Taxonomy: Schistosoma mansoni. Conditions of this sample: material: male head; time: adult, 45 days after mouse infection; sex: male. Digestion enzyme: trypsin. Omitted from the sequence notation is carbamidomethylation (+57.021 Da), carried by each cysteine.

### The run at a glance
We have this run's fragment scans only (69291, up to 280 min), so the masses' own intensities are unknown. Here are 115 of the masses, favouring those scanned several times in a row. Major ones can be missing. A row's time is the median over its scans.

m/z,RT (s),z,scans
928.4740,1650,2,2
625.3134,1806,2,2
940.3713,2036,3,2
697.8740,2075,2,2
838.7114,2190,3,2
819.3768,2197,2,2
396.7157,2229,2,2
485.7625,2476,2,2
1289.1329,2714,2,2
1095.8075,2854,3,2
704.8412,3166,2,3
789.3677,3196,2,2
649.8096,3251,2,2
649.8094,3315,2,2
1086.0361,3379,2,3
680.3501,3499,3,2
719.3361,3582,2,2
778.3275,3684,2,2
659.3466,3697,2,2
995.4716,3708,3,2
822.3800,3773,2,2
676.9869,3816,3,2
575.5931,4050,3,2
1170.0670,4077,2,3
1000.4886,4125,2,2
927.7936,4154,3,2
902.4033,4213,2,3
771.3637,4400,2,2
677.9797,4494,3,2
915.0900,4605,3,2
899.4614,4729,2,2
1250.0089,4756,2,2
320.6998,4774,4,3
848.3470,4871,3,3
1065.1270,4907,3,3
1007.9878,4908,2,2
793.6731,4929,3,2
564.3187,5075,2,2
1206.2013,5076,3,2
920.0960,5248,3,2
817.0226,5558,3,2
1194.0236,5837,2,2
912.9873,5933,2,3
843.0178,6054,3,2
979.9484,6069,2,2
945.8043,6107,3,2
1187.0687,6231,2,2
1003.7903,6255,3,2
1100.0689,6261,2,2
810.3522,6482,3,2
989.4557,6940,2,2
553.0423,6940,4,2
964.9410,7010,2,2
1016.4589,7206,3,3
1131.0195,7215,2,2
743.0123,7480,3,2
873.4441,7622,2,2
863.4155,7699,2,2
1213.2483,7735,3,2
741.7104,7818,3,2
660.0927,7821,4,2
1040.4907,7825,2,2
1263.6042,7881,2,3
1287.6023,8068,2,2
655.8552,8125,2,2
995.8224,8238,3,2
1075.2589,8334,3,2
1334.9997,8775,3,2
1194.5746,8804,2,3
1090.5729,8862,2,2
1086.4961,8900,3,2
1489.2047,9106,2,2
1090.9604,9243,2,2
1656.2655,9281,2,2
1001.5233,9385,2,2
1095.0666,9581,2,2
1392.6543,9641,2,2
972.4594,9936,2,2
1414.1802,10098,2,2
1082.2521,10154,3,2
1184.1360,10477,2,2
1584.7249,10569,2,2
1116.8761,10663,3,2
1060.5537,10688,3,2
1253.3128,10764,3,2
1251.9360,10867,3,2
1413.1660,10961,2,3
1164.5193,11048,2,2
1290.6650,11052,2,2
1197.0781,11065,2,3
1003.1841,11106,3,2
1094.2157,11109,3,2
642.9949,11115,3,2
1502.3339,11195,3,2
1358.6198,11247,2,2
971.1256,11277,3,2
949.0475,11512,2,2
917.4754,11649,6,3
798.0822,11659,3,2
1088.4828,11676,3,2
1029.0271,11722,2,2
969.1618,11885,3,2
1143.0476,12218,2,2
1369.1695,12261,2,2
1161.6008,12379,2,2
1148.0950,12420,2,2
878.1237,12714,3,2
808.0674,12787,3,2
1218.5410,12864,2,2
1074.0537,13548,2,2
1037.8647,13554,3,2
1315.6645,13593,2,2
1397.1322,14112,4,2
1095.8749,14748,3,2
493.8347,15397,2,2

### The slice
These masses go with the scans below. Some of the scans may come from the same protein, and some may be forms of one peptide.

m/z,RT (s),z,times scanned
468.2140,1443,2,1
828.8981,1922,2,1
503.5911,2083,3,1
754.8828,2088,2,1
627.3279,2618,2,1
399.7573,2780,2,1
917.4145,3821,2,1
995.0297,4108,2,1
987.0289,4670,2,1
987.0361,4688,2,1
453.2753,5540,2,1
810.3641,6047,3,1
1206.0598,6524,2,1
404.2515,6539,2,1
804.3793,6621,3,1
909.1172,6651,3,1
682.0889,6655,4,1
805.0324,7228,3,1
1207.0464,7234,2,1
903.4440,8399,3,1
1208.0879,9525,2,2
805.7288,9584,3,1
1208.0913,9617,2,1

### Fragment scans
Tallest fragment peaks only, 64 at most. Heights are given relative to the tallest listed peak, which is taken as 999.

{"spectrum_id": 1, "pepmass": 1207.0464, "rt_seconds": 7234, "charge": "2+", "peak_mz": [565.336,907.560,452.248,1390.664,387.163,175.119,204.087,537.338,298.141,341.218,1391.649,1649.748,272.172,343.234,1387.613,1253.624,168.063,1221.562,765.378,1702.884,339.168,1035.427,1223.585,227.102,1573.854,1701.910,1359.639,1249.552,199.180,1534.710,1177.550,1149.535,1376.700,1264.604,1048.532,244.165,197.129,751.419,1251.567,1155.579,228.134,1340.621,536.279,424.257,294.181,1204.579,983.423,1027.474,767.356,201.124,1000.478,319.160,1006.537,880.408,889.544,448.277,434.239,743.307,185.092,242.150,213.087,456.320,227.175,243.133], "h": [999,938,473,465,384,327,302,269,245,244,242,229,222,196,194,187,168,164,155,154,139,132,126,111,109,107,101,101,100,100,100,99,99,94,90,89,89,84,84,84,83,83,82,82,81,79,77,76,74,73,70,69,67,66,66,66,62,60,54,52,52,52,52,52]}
Sequences that fit:
1. RDDMPQEYTLHFN[Deamidated]GMESLTK, probability 0.90
Fragment ions: {"y4": 448.277, "y7": 765.378, "y8": 880.408, "y9": 1027.474, "b3": 387.163, "b6": 743.307, "b8": 1035.427, "b10": 1249.552, "b12 2+": 767.356, "b16 2+": 983.423, "y3-H2O": 343.234, "a10": 1221.562}

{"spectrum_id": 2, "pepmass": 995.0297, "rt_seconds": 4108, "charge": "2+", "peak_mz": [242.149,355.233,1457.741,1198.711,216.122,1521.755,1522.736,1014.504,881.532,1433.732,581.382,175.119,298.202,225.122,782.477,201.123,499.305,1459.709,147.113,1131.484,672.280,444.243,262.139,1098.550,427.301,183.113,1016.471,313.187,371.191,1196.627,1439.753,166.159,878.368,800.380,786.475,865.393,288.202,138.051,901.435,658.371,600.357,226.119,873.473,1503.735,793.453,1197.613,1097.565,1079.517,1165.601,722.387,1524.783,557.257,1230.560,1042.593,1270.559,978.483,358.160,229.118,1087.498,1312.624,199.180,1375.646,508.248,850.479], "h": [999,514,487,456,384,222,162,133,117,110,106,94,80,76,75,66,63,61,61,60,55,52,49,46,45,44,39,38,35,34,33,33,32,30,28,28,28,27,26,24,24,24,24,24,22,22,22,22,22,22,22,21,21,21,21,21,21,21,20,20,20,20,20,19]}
Sequences that fit:
1. IQIIPSKEDDKTIM[Oxidation]VDK, probability 0.99
Fragment ions: {"y1": 147.113, "y2": 262.139, "y4": 508.248, "y6": 722.387, "y7": 850.479, "y13": 1521.755, "b2": 242.149, "b3": 355.233, "y4-CH4SO": 444.243, "y7-CH4SO": 786.475, "y13-H2O": 1503.735, "b2-NH3": 225.122, "internal PSK": 313.187, "internal PSKED": 557.257, "internal PSKEDD": 672.280}

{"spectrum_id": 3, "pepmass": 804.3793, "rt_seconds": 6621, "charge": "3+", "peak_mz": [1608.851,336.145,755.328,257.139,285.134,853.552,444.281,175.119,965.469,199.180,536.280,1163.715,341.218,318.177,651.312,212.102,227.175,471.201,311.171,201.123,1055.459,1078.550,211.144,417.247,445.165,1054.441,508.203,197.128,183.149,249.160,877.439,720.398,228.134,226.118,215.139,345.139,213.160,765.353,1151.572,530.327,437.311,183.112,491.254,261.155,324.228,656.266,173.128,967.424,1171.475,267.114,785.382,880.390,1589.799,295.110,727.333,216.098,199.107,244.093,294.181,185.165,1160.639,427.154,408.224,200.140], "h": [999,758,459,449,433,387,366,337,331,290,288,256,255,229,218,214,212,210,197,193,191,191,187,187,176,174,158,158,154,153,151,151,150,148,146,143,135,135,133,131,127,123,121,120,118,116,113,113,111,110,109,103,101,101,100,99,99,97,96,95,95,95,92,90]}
Sequences that fit:
1. IINLQNDCTLTASSDNDGANFK, probability 0.90
Fragment ions: {"y2": 294.181, "y3": 408.224, "y5": 536.280, "y6": 651.312, "y7": 765.353, "y10": 1054.441, "b2": 227.175, "b3": 341.218, "a2": 199.180}

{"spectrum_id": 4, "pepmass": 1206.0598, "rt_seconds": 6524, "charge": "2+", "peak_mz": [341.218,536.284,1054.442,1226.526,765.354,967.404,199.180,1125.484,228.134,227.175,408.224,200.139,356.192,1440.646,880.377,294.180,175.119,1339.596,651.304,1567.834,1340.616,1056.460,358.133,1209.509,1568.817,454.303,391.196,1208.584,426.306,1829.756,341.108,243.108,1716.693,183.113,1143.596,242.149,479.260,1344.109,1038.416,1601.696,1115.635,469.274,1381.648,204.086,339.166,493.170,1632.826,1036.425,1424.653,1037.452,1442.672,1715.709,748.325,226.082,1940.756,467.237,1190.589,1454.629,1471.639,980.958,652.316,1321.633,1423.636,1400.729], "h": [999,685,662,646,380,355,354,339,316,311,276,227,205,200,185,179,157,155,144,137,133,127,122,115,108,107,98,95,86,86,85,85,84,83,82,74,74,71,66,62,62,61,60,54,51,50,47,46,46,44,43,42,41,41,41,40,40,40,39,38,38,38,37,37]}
The same neutral mass as scan 3, at another charge, but 2 min earlier. Shared peaks include that scan's b2, b3, y2, y3, y5, y6, y7 and y10.
Sequences that fit:
1. IINLQNDCTLTASSDNDGANFK, probability 0.99
Fragment ions: {"y2": 294.180, "y3": 408.224, "y4": 479.260, "y5": 536.284, "y6": 651.304, "y7": 765.354, "y8": 880.377, "y9": 967.404, "y10": 1054.442, "y11": 1125.484, "y12": 1226.526, "y13": 1339.596, "y14": 1440.646, "y16": 1715.709, "y17": 1829.756, "b2": 227.175, "b3": 341.218, "b4": 454.303, "y3-NH3": 391.196, "y7-NH3": 748.325, "y10-H2O": 1036.425, "y12-NH3": 1209.509, "y14-NH3": 1423.636, "a2": 199.180, "a4": 426.306, "internal IN-CO": 200.139, "internal IN": 228.134, "internal LQ": 242.149, "internal QN": 243.108, "internal NLQ": 356.192, "internal QND": 358.133, "internal INLQ": 469.274}

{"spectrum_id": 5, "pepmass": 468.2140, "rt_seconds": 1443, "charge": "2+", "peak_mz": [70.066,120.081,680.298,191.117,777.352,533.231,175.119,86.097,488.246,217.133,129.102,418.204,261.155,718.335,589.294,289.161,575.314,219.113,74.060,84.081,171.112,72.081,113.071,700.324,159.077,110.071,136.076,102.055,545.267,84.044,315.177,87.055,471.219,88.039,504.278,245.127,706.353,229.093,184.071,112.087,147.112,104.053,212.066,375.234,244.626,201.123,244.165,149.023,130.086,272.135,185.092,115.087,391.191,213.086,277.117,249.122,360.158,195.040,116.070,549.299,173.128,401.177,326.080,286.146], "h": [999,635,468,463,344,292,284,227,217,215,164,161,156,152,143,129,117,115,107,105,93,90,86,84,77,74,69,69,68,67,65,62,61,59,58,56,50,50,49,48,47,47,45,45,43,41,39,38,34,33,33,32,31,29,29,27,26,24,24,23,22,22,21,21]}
Sequences that fit:
1. GTPFDENR, probability 0.99
Fragment ions: {"y1": 175.119, "y2": 289.161, "y3": 418.204, "y4": 533.231, "y5": 680.298, "y6": 777.352, "b2": 159.077, "y2-NH3": 272.135, "y3-NH3": 401.177, "internal PF-CO": 217.133, "internal PF": 245.127, "internal PFD": 360.158, "imm P": 70.066, "imm T": 74.060, "imm E-H2O": 84.044, "imm N": 87.055, "imm D": 88.039, "imm E": 102.055, "imm R-NH3": 112.087, "imm F": 120.081}
Likely interfering peptide: NNMAESLR (2+), giving b2 229.093, y3 375.234, y4 504.278, y5 575.314, y6 706.353

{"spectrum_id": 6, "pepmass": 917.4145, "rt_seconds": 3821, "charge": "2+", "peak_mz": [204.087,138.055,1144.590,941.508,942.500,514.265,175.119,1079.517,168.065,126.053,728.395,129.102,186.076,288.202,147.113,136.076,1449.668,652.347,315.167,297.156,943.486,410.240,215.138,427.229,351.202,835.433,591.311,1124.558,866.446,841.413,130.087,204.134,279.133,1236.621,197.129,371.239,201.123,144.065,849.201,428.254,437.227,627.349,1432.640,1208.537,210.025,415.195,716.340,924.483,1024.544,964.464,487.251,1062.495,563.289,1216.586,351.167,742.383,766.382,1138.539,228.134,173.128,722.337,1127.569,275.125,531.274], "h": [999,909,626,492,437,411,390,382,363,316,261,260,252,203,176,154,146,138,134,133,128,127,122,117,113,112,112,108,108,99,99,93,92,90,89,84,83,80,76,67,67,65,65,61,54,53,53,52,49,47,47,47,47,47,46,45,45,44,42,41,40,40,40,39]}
Sequences that fit:
1. N[Glycan:HexNAc2Hex3]VTIYFGK, probability 0.90
Fragment ions: {"y1": 147.113, "y2": 204.134, "y3": 351.202, "y4": 514.265, "y5": 627.349, "y6": 728.395, "b3": 315.167, "b4": 428.254, "b5": 591.311, "y1-H2O": 129.102, "y1-NH3": 130.087, "b3-H2O": 297.156, "b4-H2O": 410.240, "HexNAc fragment oxonium": 138.055, "HexNAc fragment oxonium": 144.065, "HexNAc-2H2O oxonium": 168.065, "HexNAc-H2O oxonium": 186.076, "HexNAc oxonium": 204.087, "Y0": 941.508, "Y1": 1144.590, "internal VT-CO": 173.128, "internal TI-H2O": 197.129, "internal VT": 201.123, "internal TI": 215.138, "imm Y": 136.076}

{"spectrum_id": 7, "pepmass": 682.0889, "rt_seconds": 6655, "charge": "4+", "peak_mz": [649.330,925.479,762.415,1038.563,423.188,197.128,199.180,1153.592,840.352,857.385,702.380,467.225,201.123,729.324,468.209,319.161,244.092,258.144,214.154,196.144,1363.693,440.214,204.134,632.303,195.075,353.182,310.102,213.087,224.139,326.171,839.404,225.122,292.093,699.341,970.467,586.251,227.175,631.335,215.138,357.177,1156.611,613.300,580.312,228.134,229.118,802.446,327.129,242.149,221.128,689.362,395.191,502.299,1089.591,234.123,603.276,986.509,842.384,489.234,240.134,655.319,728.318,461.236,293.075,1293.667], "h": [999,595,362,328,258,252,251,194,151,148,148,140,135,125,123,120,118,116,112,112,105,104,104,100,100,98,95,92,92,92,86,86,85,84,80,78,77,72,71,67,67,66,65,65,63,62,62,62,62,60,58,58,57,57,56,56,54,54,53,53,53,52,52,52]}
Sequences that fit:
1. QLQDLFDNDKNTHGLFHAELNQK, probability 0.90
Fragment ions: {"y4": 502.299, "y5": 631.335, "y6": 702.380, "y8": 986.509, "y10": 1156.611, "y11": 1293.667, "b2": 242.149, "y2-NH3": 258.144, "y12-NH3 2+": 689.362, "b2-H2O": 224.139, "b2-NH3": 225.122, "b3-NH3": 353.182, "b4-H2O": 467.225, "b4-NH3": 468.209, "b5-H2O": 580.312, "a2": 214.154}
Likely interfering peptide: NPDLYIPVYDR (2+), giving b3 327.129, b4 440.214, b5 603.276, y5 649.330, y6 762.415, y7 925.479, y8 1038.563, y9 1153.592

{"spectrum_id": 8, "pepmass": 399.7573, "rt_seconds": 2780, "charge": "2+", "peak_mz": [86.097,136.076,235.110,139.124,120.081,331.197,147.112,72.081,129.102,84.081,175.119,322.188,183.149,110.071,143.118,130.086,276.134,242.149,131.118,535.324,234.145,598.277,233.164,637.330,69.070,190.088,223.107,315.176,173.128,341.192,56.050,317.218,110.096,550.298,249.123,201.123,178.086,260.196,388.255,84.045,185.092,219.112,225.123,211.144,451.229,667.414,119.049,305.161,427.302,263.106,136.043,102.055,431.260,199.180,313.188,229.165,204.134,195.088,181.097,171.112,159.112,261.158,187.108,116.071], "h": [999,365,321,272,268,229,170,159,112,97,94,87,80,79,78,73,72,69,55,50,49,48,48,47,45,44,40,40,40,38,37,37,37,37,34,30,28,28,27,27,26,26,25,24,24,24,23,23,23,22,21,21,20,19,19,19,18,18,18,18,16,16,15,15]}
Sequences that fit:
1. IQIIPSK, probability 0.95
Fragment ions: {"y1": 147.112, "y2": 234.145, "y3": 331.197, "b2": 242.149, "y1-H2O": 129.102, "y1-NH3": 130.086, "y3-H2O": 313.188, "y6-H2O": 667.414, "b2-NH3": 225.123, "imm Q-NH3": 84.045, "imm K-NH3": 84.081, "imm L/I": 86.097}

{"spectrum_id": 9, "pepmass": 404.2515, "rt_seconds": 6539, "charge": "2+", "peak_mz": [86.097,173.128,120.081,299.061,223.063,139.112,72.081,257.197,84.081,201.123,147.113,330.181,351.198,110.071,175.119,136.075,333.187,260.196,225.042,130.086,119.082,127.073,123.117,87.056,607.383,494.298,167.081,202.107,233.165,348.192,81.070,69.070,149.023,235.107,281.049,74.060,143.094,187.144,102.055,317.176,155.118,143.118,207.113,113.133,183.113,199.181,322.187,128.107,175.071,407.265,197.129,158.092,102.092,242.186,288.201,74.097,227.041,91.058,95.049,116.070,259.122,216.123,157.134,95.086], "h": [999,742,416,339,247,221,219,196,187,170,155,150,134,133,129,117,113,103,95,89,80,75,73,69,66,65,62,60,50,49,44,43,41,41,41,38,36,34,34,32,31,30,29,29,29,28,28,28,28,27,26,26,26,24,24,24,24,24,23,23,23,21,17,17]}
Sequences that fit:
1. SLLSFIK, probability 0.80
Fragment ions: {"y1": 147.113, "y2": 260.196, "y3": 407.265, "y4": 494.298, "y5": 607.383, "b2": 201.123, "y1-NH3": 130.086, "y2-H2O": 242.186, "b2-H2O": 183.113, "a2": 173.128, "internal SF-CO": 207.113, "internal SF": 235.107, "internal LSF-H2O": 330.181, "internal LSF": 348.192, "imm K-NH3": 84.081, "imm L/I": 86.097, "imm F": 120.081}

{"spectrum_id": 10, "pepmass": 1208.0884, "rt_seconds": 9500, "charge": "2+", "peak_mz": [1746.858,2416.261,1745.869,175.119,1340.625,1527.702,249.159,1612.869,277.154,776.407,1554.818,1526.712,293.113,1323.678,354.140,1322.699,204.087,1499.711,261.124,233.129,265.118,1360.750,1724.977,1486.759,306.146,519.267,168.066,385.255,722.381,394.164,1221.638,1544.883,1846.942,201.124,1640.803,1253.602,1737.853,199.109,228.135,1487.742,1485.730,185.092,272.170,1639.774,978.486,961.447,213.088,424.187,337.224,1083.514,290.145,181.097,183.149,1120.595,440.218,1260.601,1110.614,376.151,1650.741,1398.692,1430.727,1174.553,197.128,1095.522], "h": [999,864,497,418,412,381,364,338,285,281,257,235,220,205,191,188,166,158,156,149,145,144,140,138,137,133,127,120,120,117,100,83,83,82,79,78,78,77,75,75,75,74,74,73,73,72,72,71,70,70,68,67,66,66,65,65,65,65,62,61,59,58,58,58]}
Sequences that fit:
1. TGFVGNSLLWSFQSDKEGWTR, probability 0.90
Fragment ions: {"y1": 175.119, "y4": 519.267, "y10": 1253.602, "y11": 1340.625, "y12": 1526.712, "b3": 306.146, "b8": 776.407, "b15": 1639.774, "y8-NH3": 961.447, "y12 iso1": 1527.702}

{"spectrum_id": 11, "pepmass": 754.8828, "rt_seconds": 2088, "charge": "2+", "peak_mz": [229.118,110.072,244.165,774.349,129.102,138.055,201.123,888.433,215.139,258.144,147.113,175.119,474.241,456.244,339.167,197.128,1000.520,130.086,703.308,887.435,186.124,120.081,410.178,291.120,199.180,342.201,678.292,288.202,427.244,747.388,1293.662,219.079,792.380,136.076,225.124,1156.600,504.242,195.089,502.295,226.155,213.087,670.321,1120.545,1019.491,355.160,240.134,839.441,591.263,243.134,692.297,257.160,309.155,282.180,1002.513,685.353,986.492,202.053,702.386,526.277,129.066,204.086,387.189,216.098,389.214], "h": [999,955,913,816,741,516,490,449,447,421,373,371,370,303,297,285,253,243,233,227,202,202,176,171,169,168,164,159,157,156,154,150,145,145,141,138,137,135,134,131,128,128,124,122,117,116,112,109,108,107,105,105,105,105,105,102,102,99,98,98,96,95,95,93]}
Against scan 7, the neutral mass is about 1216.58 Da lighter. Recurring here: scan 7's y4, y6, y8, y10 and y11.
Sequences that fit:
1. NTHGLFHAELNQK, probability 0.99
Fragment ions: {"y1": 147.113, "y3": 389.214, "y4": 502.295, "y6": 702.386, "y7": 839.441, "y8": 986.492, "y10": 1156.600, "y11": 1293.662, "b2": 216.098, "b4": 410.178, "b6": 670.321, "b9 2+": 504.242, "b10": 1120.545, "y1-H2O": 129.102, "y1-NH3": 130.086, "y2-H2O": 257.160, "y2-NH3": 258.144, "y6-NH3": 685.353, "imm H": 110.072, "imm F": 120.081}

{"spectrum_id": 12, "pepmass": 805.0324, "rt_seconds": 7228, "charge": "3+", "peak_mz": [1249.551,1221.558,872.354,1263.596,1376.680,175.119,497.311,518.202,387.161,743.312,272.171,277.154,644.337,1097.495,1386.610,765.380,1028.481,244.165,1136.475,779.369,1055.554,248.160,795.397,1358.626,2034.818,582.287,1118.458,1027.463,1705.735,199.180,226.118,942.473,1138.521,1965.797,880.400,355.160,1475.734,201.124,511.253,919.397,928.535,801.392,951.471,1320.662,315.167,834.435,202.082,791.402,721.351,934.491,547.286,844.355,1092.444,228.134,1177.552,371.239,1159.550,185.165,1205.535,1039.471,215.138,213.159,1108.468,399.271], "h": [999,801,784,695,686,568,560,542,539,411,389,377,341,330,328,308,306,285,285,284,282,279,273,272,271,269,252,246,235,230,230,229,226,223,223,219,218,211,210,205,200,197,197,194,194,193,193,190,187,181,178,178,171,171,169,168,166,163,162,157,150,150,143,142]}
The same neutral mass as scan 1, in a different charge state and at about the same time. Shared peaks include scan 1's b3, b6, b10, y7 and y8.
Sequences that fit:
1. RDDMPQEYTLHFN[Deamidated]GMESLTK, probability 0.98
Fragment ions: {"y2": 248.160, "y7": 765.380, "y8": 880.400, "b3": 387.161, "b4": 518.202, "b6": 743.312, "b7": 872.354, "b9": 1136.475, "b10": 1249.551, "b11": 1386.610, "b14": 1705.735, "b16": 1965.797, "b9-H2O": 1118.458, "b14-H2O 2+": 844.355, "b17-H2O": 2034.818, "a9": 1108.468, "a10": 1221.558, "internal PQE": 355.160}

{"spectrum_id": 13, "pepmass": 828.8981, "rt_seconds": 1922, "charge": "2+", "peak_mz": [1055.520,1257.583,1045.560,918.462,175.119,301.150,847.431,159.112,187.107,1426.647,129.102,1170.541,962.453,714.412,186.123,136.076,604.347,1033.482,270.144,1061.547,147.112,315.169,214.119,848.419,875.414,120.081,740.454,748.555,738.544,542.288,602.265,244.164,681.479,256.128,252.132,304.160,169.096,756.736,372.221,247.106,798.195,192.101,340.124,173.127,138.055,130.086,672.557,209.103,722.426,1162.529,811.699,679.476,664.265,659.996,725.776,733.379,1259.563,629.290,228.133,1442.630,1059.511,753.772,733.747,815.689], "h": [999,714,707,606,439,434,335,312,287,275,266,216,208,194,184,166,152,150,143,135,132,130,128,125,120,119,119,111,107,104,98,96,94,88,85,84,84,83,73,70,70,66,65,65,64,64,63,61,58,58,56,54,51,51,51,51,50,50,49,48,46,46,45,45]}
Sequences that fit:
1. SVNVSDHANESTQLR, probability 0.99
Fragment ions: {"y1": 175.119, "y5": 604.347, "y6": 733.379, "y7": 847.431, "y8": 918.462, "y9": 1055.520, "y10": 1170.541, "y11": 1257.583, "y11 2+": 629.290, "b2": 187.107, "b3": 301.150, "b2-H2O": 169.096, "a2": 159.112, "internal VN-CO": 186.123, "internal HA": 209.103, "internal VN": 214.119, "internal SDH": 340.124}

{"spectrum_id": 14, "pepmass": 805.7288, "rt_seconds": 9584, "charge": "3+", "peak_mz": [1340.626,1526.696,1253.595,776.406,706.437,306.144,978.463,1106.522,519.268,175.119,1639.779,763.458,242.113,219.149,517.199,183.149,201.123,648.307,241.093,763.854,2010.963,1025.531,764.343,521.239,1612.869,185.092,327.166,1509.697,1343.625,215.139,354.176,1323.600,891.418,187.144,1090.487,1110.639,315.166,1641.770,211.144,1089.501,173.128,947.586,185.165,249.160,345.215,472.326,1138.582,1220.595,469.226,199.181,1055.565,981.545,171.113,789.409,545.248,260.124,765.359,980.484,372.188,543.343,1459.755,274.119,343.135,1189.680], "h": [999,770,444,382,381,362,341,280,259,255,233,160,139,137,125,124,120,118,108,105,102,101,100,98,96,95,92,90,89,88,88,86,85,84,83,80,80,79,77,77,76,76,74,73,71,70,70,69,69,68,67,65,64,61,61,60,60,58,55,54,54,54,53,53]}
The same neutral mass as scan 10, in a different charge state. Shared peaks include that scan's b3, b8, b15, y1, y4, y10, y11 and y12.
Sequences that fit:
1. TGFVGNSLLWSFQSDKEGWTR, probability 0.99
Fragment ions: {"y1": 175.119, "y4": 519.268, "y5": 648.307, "y7": 891.418, "y8": 978.463, "y9": 1106.522, "y10": 1253.595, "y11": 1340.626, "y12": 1526.696, "y12 2+": 763.854, "y17": 2010.963, "b3": 306.144, "b8": 776.406, "b15": 1639.779, "y9-NH3": 1089.501, "y9-NH3 2+": 545.248, "y11-NH3": 1323.600, "y12-NH3": 1509.697, "internal SL-CO": 173.128, "internal SL": 201.123, "internal WS": 274.119, "internal NSL": 315.166, "internal GNSL": 372.188}

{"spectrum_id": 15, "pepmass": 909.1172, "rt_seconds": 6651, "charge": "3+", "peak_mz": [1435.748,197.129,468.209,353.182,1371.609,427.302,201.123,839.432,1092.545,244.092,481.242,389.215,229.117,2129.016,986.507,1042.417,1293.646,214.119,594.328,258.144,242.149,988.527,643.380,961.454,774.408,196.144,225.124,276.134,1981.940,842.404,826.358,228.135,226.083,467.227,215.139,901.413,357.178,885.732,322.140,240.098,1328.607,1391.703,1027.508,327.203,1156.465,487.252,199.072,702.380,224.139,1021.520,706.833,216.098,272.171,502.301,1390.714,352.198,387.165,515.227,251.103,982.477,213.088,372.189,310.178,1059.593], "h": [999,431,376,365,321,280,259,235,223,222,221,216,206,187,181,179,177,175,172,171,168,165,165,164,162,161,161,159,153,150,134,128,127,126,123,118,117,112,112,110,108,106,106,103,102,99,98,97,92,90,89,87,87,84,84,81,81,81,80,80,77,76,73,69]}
The same neutral mass as scan 7, in a different charge state and at about the same time. The peaks in common include that scan's b2, y4, y6, y8 and y11.
Sequences that fit:
1. QLQDLFDNDKNTHGLFHAELNQK, probability 0.90
Fragment ions: {"y3": 389.215, "y4": 502.301, "y6": 702.380, "y7": 839.432, "y8": 986.507, "y11": 1293.646, "b2": 242.149, "y2-NH3": 258.144, "y3-NH3": 372.189, "y17-NH3 2+": 982.477, "b2-H2O": 224.139, "b2-NH3": 225.124, "b3-H2O": 352.198, "b3-NH3": 353.182, "b4-H2O": 467.227, "b4-NH3": 468.209, "b7-H2O": 842.404, "internal LQD": 357.178}

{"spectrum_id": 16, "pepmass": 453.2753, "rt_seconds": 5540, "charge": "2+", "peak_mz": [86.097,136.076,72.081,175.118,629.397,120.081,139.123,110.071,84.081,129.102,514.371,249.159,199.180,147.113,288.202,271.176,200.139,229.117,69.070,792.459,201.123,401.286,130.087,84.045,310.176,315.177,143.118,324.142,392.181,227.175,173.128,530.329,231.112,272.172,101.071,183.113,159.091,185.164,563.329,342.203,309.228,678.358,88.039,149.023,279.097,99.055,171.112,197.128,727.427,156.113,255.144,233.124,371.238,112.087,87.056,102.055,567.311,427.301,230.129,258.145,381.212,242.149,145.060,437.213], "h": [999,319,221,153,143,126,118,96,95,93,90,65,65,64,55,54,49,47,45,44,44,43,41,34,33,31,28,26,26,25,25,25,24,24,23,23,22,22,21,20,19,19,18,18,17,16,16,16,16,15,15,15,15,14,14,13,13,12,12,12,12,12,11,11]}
Sequences that fit:
1. IYDLIIR, probability 0.99
Fragment ions: {"y1": 175.118, "y2": 288.202, "y3": 401.286, "y4": 514.371, "y5": 629.397, "y6": 792.459, "b3": 392.181, "y2-NH3": 271.176, "a2": 249.159, "internal LI-CO": 199.180, "internal DL-CO": 201.123, "internal LI": 227.175, "internal DL": 229.117, "internal YD": 279.097, "internal DLI": 342.203, "imm L/I": 86.097, "imm D": 88.039, "imm R-NH3": 112.087, "imm Y": 136.076}

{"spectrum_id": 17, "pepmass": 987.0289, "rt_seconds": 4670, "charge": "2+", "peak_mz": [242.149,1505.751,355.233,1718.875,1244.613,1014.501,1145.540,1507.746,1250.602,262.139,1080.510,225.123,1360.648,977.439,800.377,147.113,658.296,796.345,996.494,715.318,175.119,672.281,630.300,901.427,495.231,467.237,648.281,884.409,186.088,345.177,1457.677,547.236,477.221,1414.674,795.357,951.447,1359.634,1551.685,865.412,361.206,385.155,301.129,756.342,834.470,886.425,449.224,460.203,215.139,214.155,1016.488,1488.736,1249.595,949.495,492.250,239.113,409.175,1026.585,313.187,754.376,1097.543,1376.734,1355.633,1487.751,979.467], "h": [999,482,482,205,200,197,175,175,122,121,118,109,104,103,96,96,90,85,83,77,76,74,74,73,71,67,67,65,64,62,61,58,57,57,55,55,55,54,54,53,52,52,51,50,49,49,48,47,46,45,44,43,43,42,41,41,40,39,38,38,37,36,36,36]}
Compared with scan 2, this peptide measures about 16.00 Da lighter. Shared peaks include scan 2's b2, b3, y1 and y2. Shifted by that mass: that scan's y4 to 492.250, y7 to 834.470, y13 to 1505.751.
Sequences that fit:
1. IQIIPSKEDDKTIMVDK, probability 0.90
Fragment ions: {"y1": 147.113, "y2": 262.139, "y3": 361.206, "y4": 492.250, "y7": 834.470, "y8": 949.495, "y13": 1505.751, "b2": 242.149, "b3": 355.233, "y13-H2O": 1487.751, "y13-NH3": 1488.736, "b2-NH3": 225.123, "a2": 214.155, "internal TI": 215.139, "internal PSK": 313.187, "internal SKE": 345.177, "internal SKED": 460.203, "internal PSKEDD": 672.281}
Likely interfering peptide: ANATHYGLGAGVFTSDM[Oxidation]DK (2+), giving b2 186.088, y3 409.175, b5 495.231, b6 658.296, b7 715.318

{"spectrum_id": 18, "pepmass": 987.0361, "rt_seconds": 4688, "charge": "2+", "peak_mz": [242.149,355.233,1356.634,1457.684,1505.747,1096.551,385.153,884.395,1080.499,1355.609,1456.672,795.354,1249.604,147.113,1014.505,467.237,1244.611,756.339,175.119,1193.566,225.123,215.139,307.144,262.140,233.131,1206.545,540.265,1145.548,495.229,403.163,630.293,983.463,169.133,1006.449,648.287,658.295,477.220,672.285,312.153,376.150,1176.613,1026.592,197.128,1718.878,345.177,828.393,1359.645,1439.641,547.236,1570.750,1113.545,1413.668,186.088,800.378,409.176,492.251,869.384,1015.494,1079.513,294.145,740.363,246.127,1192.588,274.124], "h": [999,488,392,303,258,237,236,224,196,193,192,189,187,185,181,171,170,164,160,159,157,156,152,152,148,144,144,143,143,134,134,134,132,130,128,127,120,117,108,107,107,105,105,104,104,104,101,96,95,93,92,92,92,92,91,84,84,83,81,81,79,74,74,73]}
The same precursor as scan 17 and at about the same time. The peaks in common include scan 17's b2, b3, y1, y2, y4 and y13.
Sequences that fit:
1. IQIIPSKEDDKTIMVDK, probability 0.90
Fragment ions: {"y1": 147.113, "y2": 262.140, "y4": 492.251, "y10": 1193.566, "y13": 1505.747, "b2": 242.149, "b3": 355.233, "b2-NH3": 225.123, "internal SKE": 345.177, "internal PSKEDD": 672.285}
Likely interfering peptide: ANATHYGLGAGVFTSDM[Oxidation]DK (2+), giving b2 186.088, y3 409.176, b5 495.229, b6 658.295, b8 828.393

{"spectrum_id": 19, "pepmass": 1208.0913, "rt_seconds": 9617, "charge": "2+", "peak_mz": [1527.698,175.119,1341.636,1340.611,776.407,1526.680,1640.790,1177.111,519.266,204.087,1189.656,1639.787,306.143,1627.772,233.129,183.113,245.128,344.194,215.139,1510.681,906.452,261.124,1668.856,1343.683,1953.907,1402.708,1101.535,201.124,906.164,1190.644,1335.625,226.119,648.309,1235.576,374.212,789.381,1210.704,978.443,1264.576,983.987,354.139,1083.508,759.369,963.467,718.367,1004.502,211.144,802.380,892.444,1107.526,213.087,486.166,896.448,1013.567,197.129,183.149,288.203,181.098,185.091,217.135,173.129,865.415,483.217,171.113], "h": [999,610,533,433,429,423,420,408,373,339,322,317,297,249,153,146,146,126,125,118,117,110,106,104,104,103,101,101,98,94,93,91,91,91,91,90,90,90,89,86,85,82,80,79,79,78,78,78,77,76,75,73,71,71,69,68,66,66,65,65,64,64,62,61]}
Same neutral mass as scan 14, in a different charge state. Recurring here: scan 14's b3, b8, b15, y1, y4, y5, y11 and y12.
Sequences that fit:
1. TGFVGNSLLWSFQSDKEGWTR, probability 0.90
Fragment ions: {"y1": 175.119, "y4": 519.266, "y5": 648.309, "y11": 1340.611, "y12": 1526.680, "b3": 306.143, "b8": 776.407, "b15": 1639.787, "b18": 1953.907, "y10-H2O": 1235.576, "b8-NH3": 759.369, "b15 iso1": 1640.790}

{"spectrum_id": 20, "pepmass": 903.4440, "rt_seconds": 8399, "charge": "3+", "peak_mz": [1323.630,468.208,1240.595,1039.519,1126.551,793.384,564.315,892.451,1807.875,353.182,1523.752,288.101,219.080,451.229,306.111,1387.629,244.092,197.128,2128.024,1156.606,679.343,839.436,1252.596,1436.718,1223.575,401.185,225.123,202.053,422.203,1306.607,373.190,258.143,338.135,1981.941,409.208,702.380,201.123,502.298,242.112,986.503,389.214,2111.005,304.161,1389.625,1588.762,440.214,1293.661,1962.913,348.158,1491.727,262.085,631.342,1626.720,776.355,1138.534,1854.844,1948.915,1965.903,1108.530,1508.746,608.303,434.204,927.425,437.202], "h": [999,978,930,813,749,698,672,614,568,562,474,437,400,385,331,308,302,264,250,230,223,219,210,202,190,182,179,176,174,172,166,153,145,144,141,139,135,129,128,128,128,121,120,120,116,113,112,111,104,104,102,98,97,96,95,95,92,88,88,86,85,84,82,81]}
Against scan 7, this peptide measures about 17.02 Da lighter. Recurring here: that scan's y4, y5, y6, y8, y10 and y11.
Sequences that fit:
1. [Gln->pyro-Glu]-QLQDLFDNDKNTHGLFHAELNQK, probability 0.99
Fragment ions: {"y3": 389.214, "y4": 502.298, "y5": 631.342, "y6": 702.380, "y7": 839.436, "y8": 986.503, "y10": 1156.606, "y11": 1293.661, "y13": 1508.746, "y18": 2128.024, "b2": 225.123, "b3": 353.182, "b4": 468.208, "y2-NH3": 258.143, "y13-NH3": 1491.727, "y18-NH3": 2111.005, "a2": 197.128, "a4": 440.214}
Likely interfering peptide: AM[Oxidation]SIM[Oxidation]NSFVNDIFER (2+), giving b2 219.080, y2 304.161, b3 306.111, y3 451.229, y4 564.315, y5 679.343, y6 793.384, y7 892.451, y8 1039.519, y9 1126.551, y10 1240.595, y11 1387.629

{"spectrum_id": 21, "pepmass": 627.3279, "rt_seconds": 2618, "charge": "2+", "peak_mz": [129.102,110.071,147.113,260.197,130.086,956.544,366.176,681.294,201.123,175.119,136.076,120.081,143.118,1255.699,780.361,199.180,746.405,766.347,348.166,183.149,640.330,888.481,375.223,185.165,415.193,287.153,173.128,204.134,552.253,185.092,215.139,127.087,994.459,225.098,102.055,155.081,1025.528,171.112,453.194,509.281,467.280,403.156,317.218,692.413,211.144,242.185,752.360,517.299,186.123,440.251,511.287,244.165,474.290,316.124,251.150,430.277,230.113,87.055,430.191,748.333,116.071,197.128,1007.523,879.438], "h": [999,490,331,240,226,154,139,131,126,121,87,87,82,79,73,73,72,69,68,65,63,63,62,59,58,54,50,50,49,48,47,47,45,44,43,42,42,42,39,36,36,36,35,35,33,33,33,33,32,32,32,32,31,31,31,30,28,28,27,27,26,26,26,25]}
Sequences that fit:
1. DLHSNNVVDIK, probability 0.99
Fragment ions: {"y1": 147.113, "y2": 260.197, "y3": 375.223, "y4": 474.290, "y8": 888.481, "y9": 1025.528, "b3": 366.176, "b6": 681.294, "b7": 780.361, "b8": 879.438, "b9": 994.459, "y1-H2O": 129.102, "y1-NH3": 130.086, "y2-H2O": 242.185, "y9-H2O": 1007.523, "b3-H2O": 348.166, "a2": 201.123, "internal SNN": 316.124, "internal SNNV": 415.193, "imm N": 87.055, "imm H": 110.071}

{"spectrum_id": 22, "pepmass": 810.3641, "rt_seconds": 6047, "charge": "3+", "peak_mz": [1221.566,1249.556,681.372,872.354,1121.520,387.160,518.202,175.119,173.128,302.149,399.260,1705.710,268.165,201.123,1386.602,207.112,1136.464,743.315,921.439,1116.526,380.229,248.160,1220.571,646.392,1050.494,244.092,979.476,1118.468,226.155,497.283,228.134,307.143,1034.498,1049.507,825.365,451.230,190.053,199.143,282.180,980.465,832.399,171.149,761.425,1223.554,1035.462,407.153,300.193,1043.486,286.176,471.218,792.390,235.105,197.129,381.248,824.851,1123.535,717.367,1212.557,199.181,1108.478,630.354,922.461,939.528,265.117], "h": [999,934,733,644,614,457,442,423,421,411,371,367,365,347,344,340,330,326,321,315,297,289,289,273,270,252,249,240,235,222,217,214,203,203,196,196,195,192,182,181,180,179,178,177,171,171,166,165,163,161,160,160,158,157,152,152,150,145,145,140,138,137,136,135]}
Against scan 1, this peptide measures about 15.99 Da heavier. Recurring here: that scan's b3, b6 and b10. Moved by the same mass: scan 1's y9 to 1043.486.
Sequences that fit:
1. RDDMPQEYTLHFN[Deamidated]GM[Oxidation]ESLTK, probability 0.95
Fragment ions: {"y2": 248.160, "y9": 1043.486, "b3": 387.160, "b4": 518.202, "b6": 743.315, "b7": 872.354, "b9": 1136.464, "b10": 1249.556, "b11": 1386.602, "b13 2+": 824.851, "b14": 1705.710, "y8-CH4SO": 832.399, "y9-CH4SO": 979.476, "y10-CH4SO": 1116.526, "b9-H2O": 1118.468}

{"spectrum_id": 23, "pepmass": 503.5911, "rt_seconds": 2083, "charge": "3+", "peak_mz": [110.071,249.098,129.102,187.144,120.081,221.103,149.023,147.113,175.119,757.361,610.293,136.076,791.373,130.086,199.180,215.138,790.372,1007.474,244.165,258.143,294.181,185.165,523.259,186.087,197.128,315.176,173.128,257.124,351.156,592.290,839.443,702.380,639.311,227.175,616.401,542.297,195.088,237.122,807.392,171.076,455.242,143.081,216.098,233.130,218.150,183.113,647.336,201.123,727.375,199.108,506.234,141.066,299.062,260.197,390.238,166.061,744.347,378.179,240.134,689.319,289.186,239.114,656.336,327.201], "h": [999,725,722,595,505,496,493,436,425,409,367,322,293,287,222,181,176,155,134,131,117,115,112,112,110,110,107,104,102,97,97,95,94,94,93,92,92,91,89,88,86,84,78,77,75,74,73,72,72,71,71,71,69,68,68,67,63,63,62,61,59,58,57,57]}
The same neutral mass as scan 11, at another charge and at about the same time. Recurring here: that scan's b2, y1, y6 and y7.
Sequences that fit:
1. NTHGLFHAELNQK, probability 0.99
Fragment ions: {"y1": 147.113, "y6": 702.380, "y7": 839.443, "y11 2+": 647.336, "b2": 216.098, "b5": 523.259, "b7": 807.392, "b9": 1007.474, "y1-H2O": 129.102, "y1-NH3": 130.086, "y2-NH3": 258.143, "b5-NH3": 506.234, "b7-NH3": 790.372, "internal HGLF": 455.242, "imm H": 110.071, "imm F": 120.081}

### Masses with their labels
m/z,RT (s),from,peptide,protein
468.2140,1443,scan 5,GTPFDENR,200-kDa GPI-anchored surface glycoprotein (A0A3Q0KCT5)
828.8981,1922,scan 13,SVNVSDHANESTQLR,Putative spfh domain / Band 7 family protein (G4V8L7)
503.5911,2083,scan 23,NTHGLFHAELNQK,200-kDa GPI-anchored surface glycoprotein (A0A3Q0KCT5)
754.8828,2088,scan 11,NTHGLFHAELNQK,200-kDa GPI-anchored surface glycoprotein (A0A3Q0KCT5)
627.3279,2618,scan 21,DLHSNNVVDIK,200-kDa GPI-anchored surface glycoprotein (A0A3Q0KCT5)
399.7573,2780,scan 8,IQIIPSK,200-kDa GPI-anchored surface glycoprotein (A0A3Q0KCT5)
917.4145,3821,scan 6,N[Glycan:HexNAc2Hex3]VTIYFGK,200-kDa GPI-anchored surface glycoprotein (A0A3Q0KCT5)
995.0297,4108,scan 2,IQIIPSKEDDKTIM[Oxidation]VDK,200-kDa GPI-anchored surface glycoprotein (A0A3Q0KCT5)
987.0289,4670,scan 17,IQIIPSKEDDKTIMVDK,200-kDa GPI-anchored surface glycoprotein (A0A3Q0KCT5)
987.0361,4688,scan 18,IQIIPSKEDDKTIMVDK,200-kDa GPI-anchored surface glycoprotein (A0A3Q0KCT5)
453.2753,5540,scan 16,IYDLIIR,200-kDa GPI-anchored surface glycoprotein (A0A3Q0KCT5)
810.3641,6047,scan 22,RDDMPQEYTLHFN[Deamidated]GM[Oxidation]ESLTK,200-kDa GPI-anchored surface glycoprotein (A0A3Q0KCT5)
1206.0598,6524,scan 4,IINLQNDCTLTASSDNDGANFK,200-kDa GPI-anchored surface glycoprotein (A0A3Q0KCT5)
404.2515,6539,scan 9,SLLSFIK (uncertain),"ATP-diphosphohydrolase 2 (A1BXT9), if the peptide is right"
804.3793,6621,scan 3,IINLQNDCTLTASSDNDGANFK,200-kDa GPI-anchored surface glycoprotein (A0A3Q0KCT5)
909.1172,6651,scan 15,QLQDLFDNDKNTHGLFHAELNQK,200-kDa GPI-anchored surface glycoprotein (A0A3Q0KCT5)
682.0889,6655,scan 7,QLQDLFDNDKNTHGLFHAELNQK,200-kDa GPI-anchored surface glycoprotein (A0A3Q0KCT5)
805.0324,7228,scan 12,RDDMPQEYTLHFN[Deamidated]GMESLTK,200-kDa GPI-anchored surface glycoprotein (A0A3Q0KCT5)
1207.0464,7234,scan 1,RDDMPQEYTLHFN[Deamidated]GMESLTK,200-kDa GPI-anchored surface glycoprotein (A0A3Q0KCT5)
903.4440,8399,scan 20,[Gln->pyro-Glu]-QLQDLFDNDKNTHGLFHAELNQK,200-kDa GPI-anchored surface glycoprotein (A0A3Q0KCT5)
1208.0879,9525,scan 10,TGFVGNSLLWSFQSDKEGWTR,200-kDa GPI-anchored surface glycoprotein (A0A3Q0KCT5)
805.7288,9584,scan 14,TGFVGNSLLWSFQSDKEGWTR,200-kDa GPI-anchored surface glycoprotein (A0A3Q0KCT5)
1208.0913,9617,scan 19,TGFVGNSLLWSFQSDKEGWTR,200-kDa GPI-anchored surface glycoprotein (A0A3Q0KCT5)

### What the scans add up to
- Scans 1, 2, 3, 4, 5, 6, 7, 8, 10, 11, 12, 14, 15, 16, 17, 18, 19, 20, 21, 22 and 23: 11 peptides of 200-kDa GPI-anchored surface glycoprotein (A0A3Q0KCT5). These scans cover residues 20-30, 45-67, 138-173, 227-234, 248-289 and 328-344 of its 1679 residues.